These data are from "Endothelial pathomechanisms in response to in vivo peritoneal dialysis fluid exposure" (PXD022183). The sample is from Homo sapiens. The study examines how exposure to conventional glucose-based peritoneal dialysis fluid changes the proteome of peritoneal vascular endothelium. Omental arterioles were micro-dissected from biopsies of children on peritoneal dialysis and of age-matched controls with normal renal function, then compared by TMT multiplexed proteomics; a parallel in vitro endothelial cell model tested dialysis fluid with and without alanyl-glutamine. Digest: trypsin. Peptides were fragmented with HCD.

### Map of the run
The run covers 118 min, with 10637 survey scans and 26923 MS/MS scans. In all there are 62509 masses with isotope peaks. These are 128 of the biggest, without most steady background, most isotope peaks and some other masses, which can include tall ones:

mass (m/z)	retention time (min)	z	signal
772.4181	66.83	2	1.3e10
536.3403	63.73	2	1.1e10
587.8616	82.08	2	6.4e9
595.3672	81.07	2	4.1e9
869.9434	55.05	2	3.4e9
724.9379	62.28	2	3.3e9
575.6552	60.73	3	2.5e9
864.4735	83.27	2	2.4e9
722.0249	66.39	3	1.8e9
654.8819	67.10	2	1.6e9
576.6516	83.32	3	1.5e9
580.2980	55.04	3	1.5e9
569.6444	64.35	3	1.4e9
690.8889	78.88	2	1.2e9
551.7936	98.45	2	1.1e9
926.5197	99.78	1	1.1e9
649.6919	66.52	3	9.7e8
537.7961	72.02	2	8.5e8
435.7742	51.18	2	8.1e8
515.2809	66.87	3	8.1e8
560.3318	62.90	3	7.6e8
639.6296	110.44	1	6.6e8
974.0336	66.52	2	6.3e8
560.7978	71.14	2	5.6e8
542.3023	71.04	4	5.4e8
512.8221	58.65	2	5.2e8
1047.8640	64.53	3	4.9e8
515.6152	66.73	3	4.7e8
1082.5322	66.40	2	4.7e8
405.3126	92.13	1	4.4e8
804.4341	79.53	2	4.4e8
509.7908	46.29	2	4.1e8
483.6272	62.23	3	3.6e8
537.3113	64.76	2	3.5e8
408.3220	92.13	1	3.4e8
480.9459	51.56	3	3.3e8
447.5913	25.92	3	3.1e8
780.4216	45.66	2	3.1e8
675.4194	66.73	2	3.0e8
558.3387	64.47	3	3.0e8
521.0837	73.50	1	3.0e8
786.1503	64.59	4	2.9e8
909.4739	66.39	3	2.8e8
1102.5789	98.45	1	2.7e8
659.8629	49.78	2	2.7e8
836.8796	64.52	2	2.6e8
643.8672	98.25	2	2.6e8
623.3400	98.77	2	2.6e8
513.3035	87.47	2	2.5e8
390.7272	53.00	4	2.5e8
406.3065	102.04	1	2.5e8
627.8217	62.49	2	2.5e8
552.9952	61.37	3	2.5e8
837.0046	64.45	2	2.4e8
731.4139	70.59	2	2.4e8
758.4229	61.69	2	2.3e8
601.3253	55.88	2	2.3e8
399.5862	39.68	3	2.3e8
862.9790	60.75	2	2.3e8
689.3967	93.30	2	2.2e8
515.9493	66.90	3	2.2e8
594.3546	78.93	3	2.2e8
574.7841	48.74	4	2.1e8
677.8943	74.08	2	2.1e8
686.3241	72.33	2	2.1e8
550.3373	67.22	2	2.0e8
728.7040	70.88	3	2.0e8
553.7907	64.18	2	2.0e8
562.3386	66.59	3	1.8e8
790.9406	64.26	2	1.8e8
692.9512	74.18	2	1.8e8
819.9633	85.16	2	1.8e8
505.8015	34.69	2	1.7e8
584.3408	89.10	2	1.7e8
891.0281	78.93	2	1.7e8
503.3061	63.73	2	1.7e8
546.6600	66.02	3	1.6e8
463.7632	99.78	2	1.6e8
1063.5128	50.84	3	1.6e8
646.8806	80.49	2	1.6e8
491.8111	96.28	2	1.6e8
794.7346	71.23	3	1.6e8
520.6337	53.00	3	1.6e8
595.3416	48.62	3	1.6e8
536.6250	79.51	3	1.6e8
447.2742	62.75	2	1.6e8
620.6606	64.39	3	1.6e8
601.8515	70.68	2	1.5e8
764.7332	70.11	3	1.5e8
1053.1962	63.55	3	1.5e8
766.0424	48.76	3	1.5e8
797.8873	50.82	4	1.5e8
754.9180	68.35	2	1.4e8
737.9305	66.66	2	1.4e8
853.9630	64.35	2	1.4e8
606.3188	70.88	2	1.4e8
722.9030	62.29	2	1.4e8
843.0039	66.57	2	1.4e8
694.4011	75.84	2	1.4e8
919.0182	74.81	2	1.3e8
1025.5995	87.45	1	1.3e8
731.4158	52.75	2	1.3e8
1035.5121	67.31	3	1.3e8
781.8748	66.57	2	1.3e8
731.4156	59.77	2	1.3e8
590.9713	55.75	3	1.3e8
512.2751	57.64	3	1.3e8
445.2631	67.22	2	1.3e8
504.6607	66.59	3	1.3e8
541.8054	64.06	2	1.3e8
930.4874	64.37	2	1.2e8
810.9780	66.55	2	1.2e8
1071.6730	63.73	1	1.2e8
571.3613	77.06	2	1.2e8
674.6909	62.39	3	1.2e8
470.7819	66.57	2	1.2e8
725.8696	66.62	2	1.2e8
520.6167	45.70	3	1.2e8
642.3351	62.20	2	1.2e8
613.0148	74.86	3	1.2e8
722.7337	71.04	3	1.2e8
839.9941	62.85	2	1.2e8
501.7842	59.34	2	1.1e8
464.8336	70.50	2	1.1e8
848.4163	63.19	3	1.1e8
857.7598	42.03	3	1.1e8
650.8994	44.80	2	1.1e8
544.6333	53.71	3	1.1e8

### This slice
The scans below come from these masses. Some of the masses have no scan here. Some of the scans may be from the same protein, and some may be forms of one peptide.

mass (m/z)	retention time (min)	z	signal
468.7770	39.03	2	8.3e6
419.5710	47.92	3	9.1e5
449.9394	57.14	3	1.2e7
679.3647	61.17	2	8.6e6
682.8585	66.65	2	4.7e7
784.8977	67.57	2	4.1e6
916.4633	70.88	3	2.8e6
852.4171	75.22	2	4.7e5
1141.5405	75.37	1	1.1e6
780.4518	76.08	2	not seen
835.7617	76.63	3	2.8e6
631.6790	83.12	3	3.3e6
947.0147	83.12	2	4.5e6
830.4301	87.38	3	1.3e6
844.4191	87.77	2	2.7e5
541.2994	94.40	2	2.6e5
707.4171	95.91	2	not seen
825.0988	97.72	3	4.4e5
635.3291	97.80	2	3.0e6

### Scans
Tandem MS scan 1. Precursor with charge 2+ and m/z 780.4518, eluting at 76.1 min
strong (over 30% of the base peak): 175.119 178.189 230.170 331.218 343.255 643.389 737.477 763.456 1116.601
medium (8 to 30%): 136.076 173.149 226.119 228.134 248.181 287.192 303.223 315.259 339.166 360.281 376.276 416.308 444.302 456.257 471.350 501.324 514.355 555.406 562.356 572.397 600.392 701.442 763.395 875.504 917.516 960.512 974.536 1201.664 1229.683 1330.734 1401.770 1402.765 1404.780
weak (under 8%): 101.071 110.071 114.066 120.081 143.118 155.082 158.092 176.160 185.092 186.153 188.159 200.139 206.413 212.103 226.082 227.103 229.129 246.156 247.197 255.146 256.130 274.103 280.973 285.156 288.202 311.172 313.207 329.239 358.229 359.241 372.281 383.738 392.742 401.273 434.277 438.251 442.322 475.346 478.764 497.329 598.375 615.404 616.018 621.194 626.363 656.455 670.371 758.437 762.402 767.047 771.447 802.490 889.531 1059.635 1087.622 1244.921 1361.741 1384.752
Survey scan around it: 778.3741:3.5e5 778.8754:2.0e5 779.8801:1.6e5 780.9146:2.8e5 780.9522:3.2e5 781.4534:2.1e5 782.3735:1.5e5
Candidate: [TMT6plex]-TIGVTTN[Deamidated]GINLAR
Estimated probability: 99%
Matched peaks: y1 = 175.119, y2 = 246.156, y3 = 359.241, y6 = 643.389, y9 = 960.512, y11 = 1116.601, y12 = 1229.683, b1 = 331.218, b2 = 444.302, b3 = 501.324, b4 = 600.392, b5 = 701.442, b6 = 802.490, b7 = 917.516, b8 = 974.536, b9 = 1087.622, b10 = 1201.664, y1-NH3 = 158.092, y2-NH3 = 229.129, y4-NH3 = 456.257, y6-NH3 = 626.363, a1 = 303.223, a2 = 416.308, a4 = 572.397, prec-H2O^2 = 771.447, int TN[Deamidated]G = 274.103, int GIN = 285.156, intact tag = 230.170

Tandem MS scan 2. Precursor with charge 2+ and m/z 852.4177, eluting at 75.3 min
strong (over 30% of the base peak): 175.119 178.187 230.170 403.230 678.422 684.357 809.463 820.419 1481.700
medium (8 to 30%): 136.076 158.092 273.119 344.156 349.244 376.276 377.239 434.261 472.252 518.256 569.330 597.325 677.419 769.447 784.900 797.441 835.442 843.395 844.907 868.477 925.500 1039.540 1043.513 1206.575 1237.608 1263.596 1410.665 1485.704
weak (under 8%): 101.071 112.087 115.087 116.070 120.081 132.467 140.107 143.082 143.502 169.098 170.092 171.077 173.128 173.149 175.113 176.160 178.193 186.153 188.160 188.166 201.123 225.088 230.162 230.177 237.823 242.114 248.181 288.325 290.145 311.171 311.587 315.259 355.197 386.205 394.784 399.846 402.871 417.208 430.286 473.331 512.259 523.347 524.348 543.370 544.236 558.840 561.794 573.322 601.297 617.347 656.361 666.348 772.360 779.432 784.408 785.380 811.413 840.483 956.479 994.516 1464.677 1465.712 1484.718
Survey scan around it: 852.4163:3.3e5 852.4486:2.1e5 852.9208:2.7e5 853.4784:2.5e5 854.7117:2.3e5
Candidate: [TMT6plex]-FGYSIAGNM[Oxidation]DLDR
Estimated probability: 99%
Matched peaks: y1 = 175.119, y2 = 290.145, y3 = 403.230, y4 = 518.256, b1 = 377.239, b2 = 434.261, b3 = 597.325, b4 = 684.357, b5 = 797.441, b6 = 868.477, b7 = 925.500, b8 = 1039.540, y1-NH3 = 158.092, y2-NH3 = 273.119, y3-NH3 = 386.205, y5-CH4SO = 601.297, y7-CH4SO = 772.360, y8-CH4SO = 843.395, y9-CH4SO = 956.479, y10-CH4SO = 1043.513, y11-CH4SO = 1206.575, y12-CH4SO = 1263.596, b4-H2O = 666.348, b5-H2O = 779.432, b10-CH4SO = 1237.608, b12-CH4SO = 1465.712, a1 = 349.244, a3 = 569.330, a4 = 656.361, a5 = 769.447, a6 = 840.483, prec-CH4SO^2 = 820.419, Imm-R-NH3 = 112.087, Imm-F = 120.081, Imm-Y = 136.076, intact tag = 230.170

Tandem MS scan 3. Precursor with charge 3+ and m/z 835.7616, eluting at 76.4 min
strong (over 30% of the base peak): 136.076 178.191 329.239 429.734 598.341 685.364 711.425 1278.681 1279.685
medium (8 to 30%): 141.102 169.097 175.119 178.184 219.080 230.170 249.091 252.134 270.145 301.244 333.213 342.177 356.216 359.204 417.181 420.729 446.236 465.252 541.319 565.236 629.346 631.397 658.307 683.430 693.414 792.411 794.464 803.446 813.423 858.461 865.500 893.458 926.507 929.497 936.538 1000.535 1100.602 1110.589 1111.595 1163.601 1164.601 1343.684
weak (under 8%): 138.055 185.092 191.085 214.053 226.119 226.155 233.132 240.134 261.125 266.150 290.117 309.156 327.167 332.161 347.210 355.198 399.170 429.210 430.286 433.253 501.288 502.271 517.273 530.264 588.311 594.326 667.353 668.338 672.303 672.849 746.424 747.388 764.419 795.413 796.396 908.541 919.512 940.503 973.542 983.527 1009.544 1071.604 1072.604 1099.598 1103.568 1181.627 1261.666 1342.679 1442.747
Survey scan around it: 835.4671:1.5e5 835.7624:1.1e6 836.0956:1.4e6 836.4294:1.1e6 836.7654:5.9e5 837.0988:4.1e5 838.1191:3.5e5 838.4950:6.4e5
Candidate: [TMT6plex]-VPDGIM[Oxidation]AAYPATM[Oxidation]LQPAASPSR
Estimated probability: 99%
Matched peaks: y1 = 175.119, y3 = 359.204, y4 = 446.236, y5 = 517.273, y6 = 588.311, y7 = 685.364, y8 = 813.423, y9 = 926.507, y13 = 1342.679, b1 = 329.239, b3 = 541.319, b4 = 598.341, b5 = 711.425, b6 = 858.461, b7 = 929.497, b8 = 1000.535, b9 = 1163.601, y3-NH3 = 342.177, y4-NH3 = 429.210, y7-H2O = 667.353, y7-NH3 = 668.338, y8-H2O = 795.413, y8-NH3 = 796.396, y10-CH4SO = 1009.544, y11-CH4SO = 1110.589, y12-CH4SO = 1181.627, y13-CH4SO = 1278.681, b5-H2O = 693.414, b6-CH4SO = 794.464, b7-CH4SO = 865.500, b8-CH4SO = 936.538, b9-CH4SO = 1099.598, a1 = 301.244, a5 = 683.430, int PA-CO = 141.102, int PA = 169.097, int SP = 185.092, int M[Oxidation]A-CO = 191.085, int M[Oxidation]A = 219.080, int QP = 226.119, int IM[Oxidation]-CO = 233.132, int PAA = 240.134, int TM[Oxidation] = 249.091, int PAT-H2O = 252.134, int IM[Oxidation] = 261.125, int PAT = 270.145, int M[Oxidation]AA = 290.117, int PAAS = 327.167, int AYP = 332.161, int PATM[Oxidation] = 417.181, int PATM[Oxidation]L = 530.264, Imm-Y = 136.076, intact tag = 230.170, y11-CH4SO M+1 = 1111.595, y13-CH4SO M+1 = 1279.685

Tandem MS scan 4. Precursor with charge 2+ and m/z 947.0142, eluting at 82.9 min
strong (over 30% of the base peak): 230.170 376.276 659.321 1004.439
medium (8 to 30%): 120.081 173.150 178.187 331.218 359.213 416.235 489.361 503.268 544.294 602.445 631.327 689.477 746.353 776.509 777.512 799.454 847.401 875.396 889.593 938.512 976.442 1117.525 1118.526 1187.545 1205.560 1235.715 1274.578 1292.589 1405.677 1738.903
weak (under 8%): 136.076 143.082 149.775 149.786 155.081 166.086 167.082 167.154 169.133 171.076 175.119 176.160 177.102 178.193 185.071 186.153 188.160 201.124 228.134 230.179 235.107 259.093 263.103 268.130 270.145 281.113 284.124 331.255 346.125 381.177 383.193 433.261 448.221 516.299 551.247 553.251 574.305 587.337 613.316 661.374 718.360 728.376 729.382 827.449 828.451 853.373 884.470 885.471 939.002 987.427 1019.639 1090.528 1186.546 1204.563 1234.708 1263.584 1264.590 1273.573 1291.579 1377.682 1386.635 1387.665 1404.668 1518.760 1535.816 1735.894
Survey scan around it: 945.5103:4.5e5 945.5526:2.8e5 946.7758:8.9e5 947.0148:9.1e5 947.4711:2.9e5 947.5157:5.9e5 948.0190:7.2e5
Candidate: [TMT6plex]-EGQDSEELSSLIK[TMT6plex]
Estimated probability: 99%
Matched peaks: y1 = 376.276, y2 = 489.361, y3 = 602.445, y4 = 689.477, y5 = 776.509, y6 = 889.593, y9 = 1234.708, b1 = 359.213, b2 = 416.235, b3 = 544.294, b4 = 659.321, b5 = 746.353, b6 = 875.396, b7 = 1004.439, b8 = 1117.525, b9 = 1204.563, b10 = 1291.579, b11 = 1404.668, b9-H2O = 1186.546, b10-H2O = 1273.573, a1 = 331.218, a3 = 516.299, a4 = 631.327, a5 = 718.360, a6 = 847.401, a7 = 976.442, a10 = 1263.584, int LS = 201.124, int EE = 259.093, int SEE = 346.125, intact tag = 230.170, a10 M+1 = 1264.590

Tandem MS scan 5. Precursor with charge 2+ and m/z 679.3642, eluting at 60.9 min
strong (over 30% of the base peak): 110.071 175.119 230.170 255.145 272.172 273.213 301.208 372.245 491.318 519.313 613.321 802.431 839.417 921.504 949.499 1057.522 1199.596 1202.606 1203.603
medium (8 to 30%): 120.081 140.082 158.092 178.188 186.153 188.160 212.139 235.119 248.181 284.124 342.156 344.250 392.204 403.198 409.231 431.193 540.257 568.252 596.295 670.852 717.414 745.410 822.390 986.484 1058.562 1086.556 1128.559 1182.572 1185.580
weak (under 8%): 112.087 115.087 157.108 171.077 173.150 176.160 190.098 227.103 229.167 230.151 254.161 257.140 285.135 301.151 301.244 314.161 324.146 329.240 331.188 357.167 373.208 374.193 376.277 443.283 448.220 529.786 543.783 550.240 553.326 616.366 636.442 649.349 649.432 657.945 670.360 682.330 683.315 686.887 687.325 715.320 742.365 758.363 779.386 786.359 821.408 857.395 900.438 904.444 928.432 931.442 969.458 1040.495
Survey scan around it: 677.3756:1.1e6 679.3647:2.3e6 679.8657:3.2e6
Candidate: [TMT6plex]-AAFPEGFHPR
Estimated probability: 99%
Matched peaks: y1 = 175.119, y2 = 272.172, y3 = 409.231, y5 = 613.321, y6 = 742.365, y7 = 839.417, y8 = 986.484, y9 = 1057.522, b1 = 301.208, b2 = 372.245, b3 = 519.313, b4 = 616.366, b5 = 745.410, b6 = 802.431, b7 = 949.499, b8 = 1086.556, b8^2 = 543.783, y1-H2O = 157.108, y1-NH3 = 158.092, y2-H2O = 254.161, y2-NH3 = 255.145, y3-NH3 = 392.204, y5-NH3 = 596.295, y7-H2O = 821.408, y7-NH3 = 822.390, y8-NH3 = 969.458, y9-NH3 = 1040.495, a1 = 273.213, a2 = 344.250, a3 = 491.318, a5 = 717.414, a7 = 921.504, a8 = 1058.562, prec-H2O^2 = 670.360, prec-NH3^2 = 670.852, int PE = 227.103, int HP = 235.119, int FH-CO = 257.140, int PEG = 284.124, int FH = 285.135, int GFH = 342.156, int FPEG = 431.193, int PEGFH = 568.252, Imm-H = 110.071, Imm-R-NH3 = 112.087, Imm-F = 120.081, intact tag = 230.170

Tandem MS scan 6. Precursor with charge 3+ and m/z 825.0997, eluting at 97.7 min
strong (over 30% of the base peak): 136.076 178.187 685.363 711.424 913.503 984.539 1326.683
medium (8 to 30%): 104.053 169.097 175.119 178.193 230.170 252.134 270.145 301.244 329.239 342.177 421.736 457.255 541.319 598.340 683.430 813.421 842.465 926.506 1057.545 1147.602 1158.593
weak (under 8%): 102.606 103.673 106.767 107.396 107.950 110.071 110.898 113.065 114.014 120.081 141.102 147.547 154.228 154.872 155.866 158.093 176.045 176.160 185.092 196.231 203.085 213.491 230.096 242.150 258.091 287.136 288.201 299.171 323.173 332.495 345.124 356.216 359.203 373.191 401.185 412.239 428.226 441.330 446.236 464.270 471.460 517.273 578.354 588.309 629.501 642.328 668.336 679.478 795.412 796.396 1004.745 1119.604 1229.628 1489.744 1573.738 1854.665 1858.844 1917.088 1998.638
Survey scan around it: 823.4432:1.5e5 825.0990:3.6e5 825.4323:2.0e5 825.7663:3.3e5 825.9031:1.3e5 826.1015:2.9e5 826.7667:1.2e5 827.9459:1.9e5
Relative to scan 3, this peptide measures about 31.99 Da lighter. Recurring here: that scan's y1, y3, y4, y5, y6, y7, y8 and y9.
Candidate: [TMT6plex]-VPDGIMAAYPATMLQPAASPSR
Estimated probability: 99%
Matched peaks: y1 = 175.119, y3 = 359.203, y4 = 446.236, y5 = 517.273, y6 = 588.309, y7 = 685.363, y8 = 813.421, y9 = 926.506, y10 = 1057.545, y11 = 1158.593, y12 = 1229.628, y13 = 1326.683, y14 = 1489.744, b1 = 329.239, b3 = 541.319, b4 = 598.340, b5 = 711.424, b6 = 842.465, b7 = 913.503, b8 = 984.539, b9 = 1147.602, y1-NH3 = 158.093, y3-NH3 = 342.177, y4-H2O = 428.226, y7-NH3 = 668.336, y8-H2O = 795.412, y8-NH3 = 796.396, a1 = 301.244, a5 = 683.430, a9 = 1119.604, int PA-CO = 141.102, int PA = 169.097, int SP = 185.092, int MA = 203.085, int LQ = 242.150, int PAT-H2O = 252.134, int PAT = 270.145, int MLQ = 373.191, int PATM = 401.185, int PATMLQ = 642.328, Imm-M = 104.053, Imm-Y = 136.076, intact tag = 230.170

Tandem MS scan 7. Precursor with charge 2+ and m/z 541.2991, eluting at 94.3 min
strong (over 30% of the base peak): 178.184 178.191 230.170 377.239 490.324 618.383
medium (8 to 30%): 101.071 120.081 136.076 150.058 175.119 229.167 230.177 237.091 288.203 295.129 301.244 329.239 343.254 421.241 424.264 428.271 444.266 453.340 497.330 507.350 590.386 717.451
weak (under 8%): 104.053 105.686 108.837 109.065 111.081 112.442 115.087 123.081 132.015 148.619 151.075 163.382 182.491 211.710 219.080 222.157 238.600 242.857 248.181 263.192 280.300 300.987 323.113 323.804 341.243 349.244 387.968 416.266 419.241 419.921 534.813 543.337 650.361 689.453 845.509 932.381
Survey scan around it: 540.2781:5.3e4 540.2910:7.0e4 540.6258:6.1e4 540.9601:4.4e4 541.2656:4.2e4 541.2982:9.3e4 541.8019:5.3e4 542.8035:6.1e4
Candidate: [TMT6plex]-FLQVQSM
Estimated probability: 98%
Matched peaks: y1 = 150.058, y2 = 237.091, b1 = 377.239, b2 = 490.324, b3 = 618.383, b4 = 717.451, b5 = 845.509, y2-H2O = 219.080, a1 = 349.244, a3 = 590.386, a4 = 689.453, Imm-Q = 101.071, Imm-M = 104.053, Imm-F = 120.081, intact tag = 230.170

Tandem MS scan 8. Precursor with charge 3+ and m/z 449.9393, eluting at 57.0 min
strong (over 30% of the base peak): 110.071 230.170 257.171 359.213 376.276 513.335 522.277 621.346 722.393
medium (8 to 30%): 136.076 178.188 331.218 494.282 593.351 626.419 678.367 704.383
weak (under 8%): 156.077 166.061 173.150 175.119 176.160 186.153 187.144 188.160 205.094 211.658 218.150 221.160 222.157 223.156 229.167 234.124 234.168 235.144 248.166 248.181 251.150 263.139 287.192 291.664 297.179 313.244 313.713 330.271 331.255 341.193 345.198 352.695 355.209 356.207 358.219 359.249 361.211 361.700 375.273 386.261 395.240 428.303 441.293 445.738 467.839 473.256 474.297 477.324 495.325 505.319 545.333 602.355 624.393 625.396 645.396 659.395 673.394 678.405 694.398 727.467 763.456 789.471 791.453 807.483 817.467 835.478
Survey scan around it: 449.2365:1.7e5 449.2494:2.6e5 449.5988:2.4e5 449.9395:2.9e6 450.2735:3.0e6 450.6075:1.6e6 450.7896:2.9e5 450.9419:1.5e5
Candidate: [TMT6plex]-EYVTLHK[TMT6plex]
Estimated probability: 99%
Matched peaks: y1 = 376.276, y2 = 513.335, y2^2 = 257.171, y3 = 626.419, y3^2 = 313.713, y4 = 727.467, b1 = 359.213, b2 = 522.277, b3 = 621.346, b4 = 722.393, b5 = 835.478, y1-NH3 = 359.249, y2-H2O = 495.325, b4-H2O = 704.383, b5-H2O = 817.467, a1 = 331.218, a2 = 494.282, a3 = 593.351, a4 = 694.398, a5 = 807.483, int LH-CO = 223.156, int YV-CO = 235.144, int LH = 251.150, int YV = 263.139, Imm-H = 110.071, Imm-Y = 136.076, intact tag = 230.170

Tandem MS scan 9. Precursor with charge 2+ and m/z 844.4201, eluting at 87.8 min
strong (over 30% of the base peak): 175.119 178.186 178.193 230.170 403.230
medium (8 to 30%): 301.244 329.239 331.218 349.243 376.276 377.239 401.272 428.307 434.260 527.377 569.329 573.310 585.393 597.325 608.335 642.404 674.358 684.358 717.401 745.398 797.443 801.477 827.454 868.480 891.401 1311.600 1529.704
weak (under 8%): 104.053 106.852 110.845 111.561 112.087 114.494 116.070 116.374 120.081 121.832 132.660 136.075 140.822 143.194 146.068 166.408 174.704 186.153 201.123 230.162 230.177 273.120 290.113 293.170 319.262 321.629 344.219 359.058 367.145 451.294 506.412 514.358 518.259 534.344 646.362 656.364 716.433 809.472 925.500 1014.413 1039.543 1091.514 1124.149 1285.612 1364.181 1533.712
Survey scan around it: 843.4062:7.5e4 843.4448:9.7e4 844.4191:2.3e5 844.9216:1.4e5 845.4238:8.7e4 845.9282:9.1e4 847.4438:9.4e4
Relative to scan 2, this peptide measures about 16.00 Da lighter. The peaks in common include scan 2's b4, b5, b6, b7, b8, y1, y3 and y4.
Candidate: [TMT6plex]-FGYSIAGNMDLDR
Estimated probability: 99%
Matched peaks: y1 = 175.119, y3 = 403.230, y4 = 518.259, y8 = 891.401, y10 = 1091.514, y12 = 1311.600, b1 = 377.239, b2 = 434.260, b3 = 597.325, b4 = 684.358, b5 = 797.443, b6 = 868.480, b7 = 925.500, b8 = 1039.543, b10 = 1285.612, y2-NH3 = 273.120, a1 = 349.243, a3 = 569.329, a4 = 656.364, Imm-M = 104.053, Imm-R-NH3 = 112.087, Imm-F = 120.081, Imm-Y = 136.075, intact tag = 230.170

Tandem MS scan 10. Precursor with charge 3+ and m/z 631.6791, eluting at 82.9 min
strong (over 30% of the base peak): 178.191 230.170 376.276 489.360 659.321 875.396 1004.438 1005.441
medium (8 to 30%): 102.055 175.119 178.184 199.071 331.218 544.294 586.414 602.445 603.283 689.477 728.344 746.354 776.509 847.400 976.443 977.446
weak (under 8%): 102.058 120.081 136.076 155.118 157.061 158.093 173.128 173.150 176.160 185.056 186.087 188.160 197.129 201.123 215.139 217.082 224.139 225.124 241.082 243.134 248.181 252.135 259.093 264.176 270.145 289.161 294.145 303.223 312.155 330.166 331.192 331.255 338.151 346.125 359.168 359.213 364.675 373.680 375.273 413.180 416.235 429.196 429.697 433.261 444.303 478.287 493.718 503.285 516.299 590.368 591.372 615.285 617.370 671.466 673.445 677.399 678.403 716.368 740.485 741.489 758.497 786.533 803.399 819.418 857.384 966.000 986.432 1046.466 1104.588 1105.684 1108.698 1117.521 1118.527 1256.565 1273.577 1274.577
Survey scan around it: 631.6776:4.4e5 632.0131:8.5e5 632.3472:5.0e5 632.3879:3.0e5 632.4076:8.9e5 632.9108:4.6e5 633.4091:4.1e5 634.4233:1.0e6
The same neutral mass as scan 4, at another charge and at about the same time. Recurring here: that scan's b6, b7, b8, y1, y2, y3, y4 and y5.
Candidate: [TMT6plex]-EGQDSEELSSLIK[TMT6plex]
Estimated probability: 99%
Matched peaks: y1 = 376.276, y2 = 489.360, y3 = 602.445, y4 = 689.477, y5 = 776.509, b1 = 359.213, b2 = 416.235, b3 = 544.294, b4 = 659.321, b5 = 746.354, b6 = 875.396, b7 = 1004.438, b8 = 1117.521, y4-H2O = 671.466, y5-H2O = 758.497, b5-H2O = 728.344, b6-H2O = 857.384, b7-H2O = 986.432, b10-H2O = 1273.577, a1 = 331.218, a3 = 516.299, a6 = 847.400, a7 = 976.443, int GQ-CO = 158.093, int LS-CO = 173.128, int GQ = 186.087, int SE-H2O = 199.071, int LS = 201.123, int EL-CO = 215.139, int SE = 217.082, int EL-H2O = 225.124, int EE-H2O = 241.082, int EL = 243.134, int EE = 259.093, int ELS-H2O = 312.155, int ELS = 330.166, int SEE = 346.125, Imm-E = 102.055, intact tag = 230.170, a7 M+1 = 977.446, b7 M+1 = 1005.441, b8 M+1 = 1118.527
Apparently also in the isolation window: [TMT6plex]-TFISPIK[TMT6plex] (2+), giving b2 = 478.287, y3 = 586.414, b3 = 591.372, y4 = 673.445, b4 = 678.403, y5 = 786.533

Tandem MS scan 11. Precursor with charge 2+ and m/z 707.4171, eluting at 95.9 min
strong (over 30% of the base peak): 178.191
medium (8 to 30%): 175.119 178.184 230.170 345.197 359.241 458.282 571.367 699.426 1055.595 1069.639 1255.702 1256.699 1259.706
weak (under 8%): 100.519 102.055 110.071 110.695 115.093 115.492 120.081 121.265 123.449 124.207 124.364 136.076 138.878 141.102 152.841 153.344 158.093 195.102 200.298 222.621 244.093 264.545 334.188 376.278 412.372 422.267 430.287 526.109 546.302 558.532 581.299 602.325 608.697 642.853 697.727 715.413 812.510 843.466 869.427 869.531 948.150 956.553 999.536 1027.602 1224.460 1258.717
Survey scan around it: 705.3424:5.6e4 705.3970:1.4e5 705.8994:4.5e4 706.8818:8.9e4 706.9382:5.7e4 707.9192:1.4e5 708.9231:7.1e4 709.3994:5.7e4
Candidate: [TMT6plex]-DLLQLGGELAR
Estimated probability: 99%
Matched peaks: y1 = 175.119, y3 = 359.241, y6 = 602.325, y7 = 715.413, y8 = 843.466, y9 = 956.553, y10 = 1069.639, b1 = 345.197, b2 = 458.282, b3 = 571.367, b4 = 699.426, b5 = 812.510, b6 = 869.531, b8 = 1055.595, y1-NH3 = 158.093, a2 = 430.287, a8 = 1027.602, int GGE = 244.093, Imm-E = 102.055, intact tag = 230.170

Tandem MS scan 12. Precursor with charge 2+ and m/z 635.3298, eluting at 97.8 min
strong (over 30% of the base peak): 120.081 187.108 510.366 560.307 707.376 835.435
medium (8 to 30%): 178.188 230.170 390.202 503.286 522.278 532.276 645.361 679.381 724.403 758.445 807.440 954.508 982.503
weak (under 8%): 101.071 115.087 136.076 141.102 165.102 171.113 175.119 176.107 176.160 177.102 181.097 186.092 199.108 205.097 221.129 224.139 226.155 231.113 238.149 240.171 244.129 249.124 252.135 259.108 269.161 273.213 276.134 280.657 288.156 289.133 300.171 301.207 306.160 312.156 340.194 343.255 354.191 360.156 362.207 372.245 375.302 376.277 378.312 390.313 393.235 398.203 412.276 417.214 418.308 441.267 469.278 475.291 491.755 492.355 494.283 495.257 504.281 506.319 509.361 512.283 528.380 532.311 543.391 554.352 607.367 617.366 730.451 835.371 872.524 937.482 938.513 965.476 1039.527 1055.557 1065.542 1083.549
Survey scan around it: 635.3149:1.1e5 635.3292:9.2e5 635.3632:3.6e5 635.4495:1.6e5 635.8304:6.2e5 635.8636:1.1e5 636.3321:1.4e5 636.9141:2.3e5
Candidate: [TMT6plex]-C[Carbamidomethyl]LGFQFTPA
Estimated probability: 99%
Matched peaks: y2 = 187.108, y3 = 288.156, b1 = 390.202, b2 = 503.286, b3 = 560.307, b4 = 707.376, b5 = 835.435, b6 = 982.503, b7 = 1083.549, y4-H2O = 417.214, b6-NH3 = 965.476, b7-H2O = 1065.542, a1 = 362.207, a2 = 475.291, a3 = 532.311, a4 = 679.381, a5 = 807.440, a6 = 954.508, a7 = 1055.557, int LG = 171.113, int GF-CO = 177.102, int TP-H2O = 181.097, int TP = 199.108, int GF = 205.097, int FT-CO = 221.129, int FT-H2O = 231.113, int FT = 249.124, int FQ = 276.134, Imm-Q = 101.071, Imm-F = 120.081, intact tag = 230.170

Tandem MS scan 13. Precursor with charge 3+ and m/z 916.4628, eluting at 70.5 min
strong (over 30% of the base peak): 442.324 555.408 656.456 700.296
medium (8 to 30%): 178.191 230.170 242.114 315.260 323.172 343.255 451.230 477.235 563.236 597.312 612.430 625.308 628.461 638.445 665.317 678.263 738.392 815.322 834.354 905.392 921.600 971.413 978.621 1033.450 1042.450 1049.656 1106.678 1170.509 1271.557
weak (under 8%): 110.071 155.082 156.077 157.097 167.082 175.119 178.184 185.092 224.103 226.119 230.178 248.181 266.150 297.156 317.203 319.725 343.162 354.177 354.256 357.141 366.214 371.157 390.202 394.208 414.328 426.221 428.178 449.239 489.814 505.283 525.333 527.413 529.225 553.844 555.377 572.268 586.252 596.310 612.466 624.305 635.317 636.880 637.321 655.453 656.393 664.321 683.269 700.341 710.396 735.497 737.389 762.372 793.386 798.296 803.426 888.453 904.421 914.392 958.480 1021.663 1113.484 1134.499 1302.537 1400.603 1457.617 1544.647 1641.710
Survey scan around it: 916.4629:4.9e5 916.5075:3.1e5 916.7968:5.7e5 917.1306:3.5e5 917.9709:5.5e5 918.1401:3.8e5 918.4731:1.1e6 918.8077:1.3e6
Candidate: [TMT6plex]-LVLTPPAGAGPSGETGAAGVDGGC[Carbamidomethyl]GGRH
Estimated probability: 99%
Matched peaks: y1 = 156.077, y4 = 426.221, y5 = 586.252, y7 = 700.296, y8 = 815.322, y9 = 914.392, y10 = 971.413, y11 = 1042.450, y12 = 1113.484, y13 = 1170.509, y14 = 1271.557, y15 = 1400.603, y16 = 1457.617, y17 = 1544.647, y18 = 1641.710, b1 = 343.255, b2 = 442.324, b3 = 555.408, b4 = 656.456, b7 = 921.600, b8 = 978.621, b9 = 1049.656, b10 = 1106.678, y7-NH3 = 683.269, y8-NH3 = 798.296, y21-NH3^2 = 905.392, b4-H2O = 638.445, b5-H2O = 735.497, a1 = 315.260, a2 = 414.328, a3 = 527.413, a4 = 628.461, a9 = 1021.663, int GP = 155.082, int GV = 157.097, int PS-H2O = 167.082, int PS = 185.092, int GPS-H2O = 224.103, int PAG = 226.119, int GPS = 242.114, int PPA = 266.150, int PAGA = 297.156, int PPAG = 323.172, int AGVD = 343.162, int PAGAG = 354.177, int PSGE = 371.157, int PPAGA = 394.208, int PPAGAG = 451.230, int PSGETG = 529.225, Imm-H = 110.071, intact tag = 230.170

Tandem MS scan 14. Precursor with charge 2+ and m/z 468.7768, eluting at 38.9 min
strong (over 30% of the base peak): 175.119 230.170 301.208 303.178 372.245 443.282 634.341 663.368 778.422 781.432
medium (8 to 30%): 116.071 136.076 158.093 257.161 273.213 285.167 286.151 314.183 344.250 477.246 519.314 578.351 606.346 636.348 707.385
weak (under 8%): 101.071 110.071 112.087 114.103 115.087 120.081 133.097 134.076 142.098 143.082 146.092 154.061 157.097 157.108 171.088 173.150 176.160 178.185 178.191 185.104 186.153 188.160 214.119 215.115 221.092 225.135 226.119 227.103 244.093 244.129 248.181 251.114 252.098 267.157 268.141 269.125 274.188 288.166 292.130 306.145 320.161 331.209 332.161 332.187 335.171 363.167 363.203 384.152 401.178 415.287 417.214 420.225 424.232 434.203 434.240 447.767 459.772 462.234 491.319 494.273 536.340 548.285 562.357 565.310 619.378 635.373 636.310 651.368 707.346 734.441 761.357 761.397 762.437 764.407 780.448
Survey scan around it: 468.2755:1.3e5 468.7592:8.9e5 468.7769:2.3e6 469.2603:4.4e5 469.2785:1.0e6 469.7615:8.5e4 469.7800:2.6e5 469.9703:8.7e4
Candidate: [TMT6plex]-AAAYGVR
Estimated probability: 99%
Matched peaks: y1 = 175.119, y2 = 274.188, y3 = 331.209, y4 = 494.273, y5 = 565.310, y6 = 636.348, b1 = 301.208, b2 = 372.245, b3 = 443.282, b4 = 606.346, b5 = 663.368, b6 = 762.437, y1-H2O = 157.108, y1-NH3 = 158.093, y2-NH3 = 257.161, y3-NH3 = 314.183, y4-NH3 = 477.246, y5-NH3 = 548.285, a1 = 273.213, a2 = 344.250, a3 = 415.287, a4 = 578.351, a5 = 635.373, a6 = 734.441, prec-H2O^2 = 459.772, int AA-CO = 115.087, int AA = 143.082, int GV = 157.097, int YG = 221.092, int AYG = 292.130, int AAY = 306.145, int YGV = 320.161, int AAYG = 363.167, Imm-R-NH3 = 112.087, Imm-Y = 136.076, intact tag = 230.170

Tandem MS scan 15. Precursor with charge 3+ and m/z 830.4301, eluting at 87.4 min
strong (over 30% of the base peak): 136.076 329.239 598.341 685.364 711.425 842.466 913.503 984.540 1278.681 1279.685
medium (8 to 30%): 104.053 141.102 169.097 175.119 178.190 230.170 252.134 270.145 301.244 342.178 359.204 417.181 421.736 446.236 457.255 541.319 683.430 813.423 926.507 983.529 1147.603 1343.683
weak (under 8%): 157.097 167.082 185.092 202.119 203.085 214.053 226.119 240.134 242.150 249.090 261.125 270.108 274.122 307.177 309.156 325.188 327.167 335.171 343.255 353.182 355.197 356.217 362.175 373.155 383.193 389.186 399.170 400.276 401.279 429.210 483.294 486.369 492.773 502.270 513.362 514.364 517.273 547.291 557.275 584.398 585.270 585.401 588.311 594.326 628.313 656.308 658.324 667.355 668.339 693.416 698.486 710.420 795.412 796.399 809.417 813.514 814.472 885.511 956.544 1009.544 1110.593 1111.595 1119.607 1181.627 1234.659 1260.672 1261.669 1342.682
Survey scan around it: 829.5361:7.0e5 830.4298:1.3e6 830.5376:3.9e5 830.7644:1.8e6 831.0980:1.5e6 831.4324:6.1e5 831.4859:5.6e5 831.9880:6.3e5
Against scan 3, the neutral mass is about 15.99 Da lighter. The peaks in common include that scan's y3, y4, y5, y6, y7, y8, y9 and y13. Moved by the same mass: scan 3's b6 to 842.466, b7 to 913.503, b8 to 984.540, b9 to 1147.603.
Candidate: [TMT6plex]-VPDGIMAAYPATM[Oxidation]LQPAASPSR
Estimated probability: 99%
Matched peaks: y1 = 175.119, y3 = 359.204, y4 = 446.236, y5 = 517.273, y6 = 588.311, y7 = 685.364, y8 = 813.423, y9 = 926.507, y13 = 1342.682, b1 = 329.239, b3 = 541.319, b4 = 598.341, b5 = 711.425, b6 = 842.466, b7 = 913.503, b8 = 984.540, b9 = 1147.603, y3-NH3 = 342.178, y4-NH3 = 429.210, y7-H2O = 667.355, y7-NH3 = 668.339, y8-H2O = 795.412, y8-NH3 = 796.399, y10-CH4SO = 1009.544, y11-CH4SO = 1110.593, y12-CH4SO = 1181.627, y13-CH4SO = 1278.681, b5-H2O = 693.416, a1 = 301.244, a5 = 683.430, a6 = 814.472, a7 = 885.511, a8 = 956.544, a9 = 1119.607, int PA-CO = 141.102, int SP-CO = 157.097, int SP-H2O = 167.082, int PA = 169.097, int SP = 185.092, int MA = 203.085, int QP = 226.119, int PAA = 240.134, int LQ = 242.150, int TM[Oxidation] = 249.090, int PAT-H2O = 252.134, int YP = 261.125, int PDG = 270.108, int PAT = 270.145, int MAA = 274.122, int PAAS = 327.167, int TM[Oxidation]L = 362.175, int PDGI = 383.193, int M[Oxidation]LQ = 389.186, int DGIM = 417.181, int PDGIMA = 585.270, int PATM[Oxidation]LQ = 658.324, Imm-M = 104.053, Imm-Y = 136.076, intact tag = 230.170, y11-CH4SO M+1 = 1111.595, y13-CH4SO M+1 = 1279.685, y13 M+1 = 1343.683

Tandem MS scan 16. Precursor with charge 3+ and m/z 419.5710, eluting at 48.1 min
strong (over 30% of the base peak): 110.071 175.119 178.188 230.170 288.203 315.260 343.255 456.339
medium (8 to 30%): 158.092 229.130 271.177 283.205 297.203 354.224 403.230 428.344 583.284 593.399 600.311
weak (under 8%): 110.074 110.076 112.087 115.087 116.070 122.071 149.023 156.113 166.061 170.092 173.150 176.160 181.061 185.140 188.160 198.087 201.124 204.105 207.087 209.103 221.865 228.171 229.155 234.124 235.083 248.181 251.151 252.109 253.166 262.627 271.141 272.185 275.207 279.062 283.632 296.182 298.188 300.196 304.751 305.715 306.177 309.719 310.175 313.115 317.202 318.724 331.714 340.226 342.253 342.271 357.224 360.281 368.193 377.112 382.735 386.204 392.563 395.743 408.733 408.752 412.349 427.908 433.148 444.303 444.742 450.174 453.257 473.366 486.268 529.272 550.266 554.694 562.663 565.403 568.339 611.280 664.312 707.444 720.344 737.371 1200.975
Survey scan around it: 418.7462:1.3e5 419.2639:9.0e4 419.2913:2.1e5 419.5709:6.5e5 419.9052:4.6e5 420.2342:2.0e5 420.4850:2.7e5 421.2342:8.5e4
Candidate: [TMT6plex]-LIHNM[Oxidation]DLR
Estimated probability: 99%
Matched peaks: y1 = 175.119, y2 = 288.203, y3 = 403.230, y4 = 550.266, y5 = 664.312, b1 = 343.255, b2 = 456.339, b3 = 593.399, b3^2 = 297.203, b4 = 707.444, b4^2 = 354.224, y1-NH3 = 158.092, y2-NH3 = 271.177, y3-NH3 = 386.204, y4-CH4SO = 486.268, y5-CH4SO = 600.311, y6-CH4SO = 737.371, a1 = 315.260, a2 = 428.344, a3 = 565.403, int IH = 251.151, int HN = 252.109, int NM[Oxidation]D = 377.112, Imm-H = 110.071, Imm-R-NH3 = 112.087, intact tag = 230.170

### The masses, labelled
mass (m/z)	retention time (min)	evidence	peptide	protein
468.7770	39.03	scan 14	[TMT6plex]-AAAYGVR	LIPE
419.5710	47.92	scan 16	[TMT6plex]-LIHNM[Oxidation]DLR	LIPE
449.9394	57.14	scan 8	[TMT6plex]-EYVTLHK[TMT6plex]	LIPE
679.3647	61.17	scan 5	[TMT6plex]-AAFPEGFHPR	LIPE
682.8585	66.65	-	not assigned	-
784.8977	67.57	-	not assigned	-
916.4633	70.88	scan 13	[TMT6plex]-LVLTPPAGAGPSGETGAAGVDGGC[Carbamidomethyl]GGRH	LIPE
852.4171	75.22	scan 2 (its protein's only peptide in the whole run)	[TMT6plex]-FGYSIAGNM[Oxidation]DLDR	ITGA6 (rests on one peptide)
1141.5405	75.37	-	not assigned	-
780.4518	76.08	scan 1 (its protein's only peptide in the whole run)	[TMT6plex]-TIGVTTN[Deamidated]GINLAR	MOCS1 (rests on one peptide)
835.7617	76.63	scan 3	[TMT6plex]-VPDGIM[Oxidation]AAYPATM[Oxidation]LQPAASPSR	LIPE
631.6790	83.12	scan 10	[TMT6plex]-EGQDSEELSSLIK[TMT6plex]	LIPE
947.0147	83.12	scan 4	[TMT6plex]-EGQDSEELSSLIK[TMT6plex]	LIPE
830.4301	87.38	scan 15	[TMT6plex]-VPDGIMAAYPATM[Oxidation]LQPAASPSR	LIPE
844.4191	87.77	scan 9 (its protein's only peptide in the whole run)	[TMT6plex]-FGYSIAGNMDLDR	ITGA6 (rests on one peptide)
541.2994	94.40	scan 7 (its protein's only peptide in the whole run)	[TMT6plex]-FLQVQSM	DOCK2 (rests on one peptide)
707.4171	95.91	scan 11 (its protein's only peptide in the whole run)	[TMT6plex]-DLLQLGGELAR	CROCC (rests on one peptide)
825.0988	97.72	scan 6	[TMT6plex]-VPDGIMAAYPATMLQPAASPSR	LIPE
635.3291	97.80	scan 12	[TMT6plex]-C[Carbamidomethyl]LGFQFTPA	LIPE

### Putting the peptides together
- Scans 3, 4, 5, 6, 8, 10, 12, 13, 14, 15 and 16: 8 peptides of Hormone-sensitive lipase (LIPE, Q05469). These scans cover residues 298-305, 456-462, 469-477, 612-624, 738-766, 939-948 and 1049-1076 of its 1076 residues.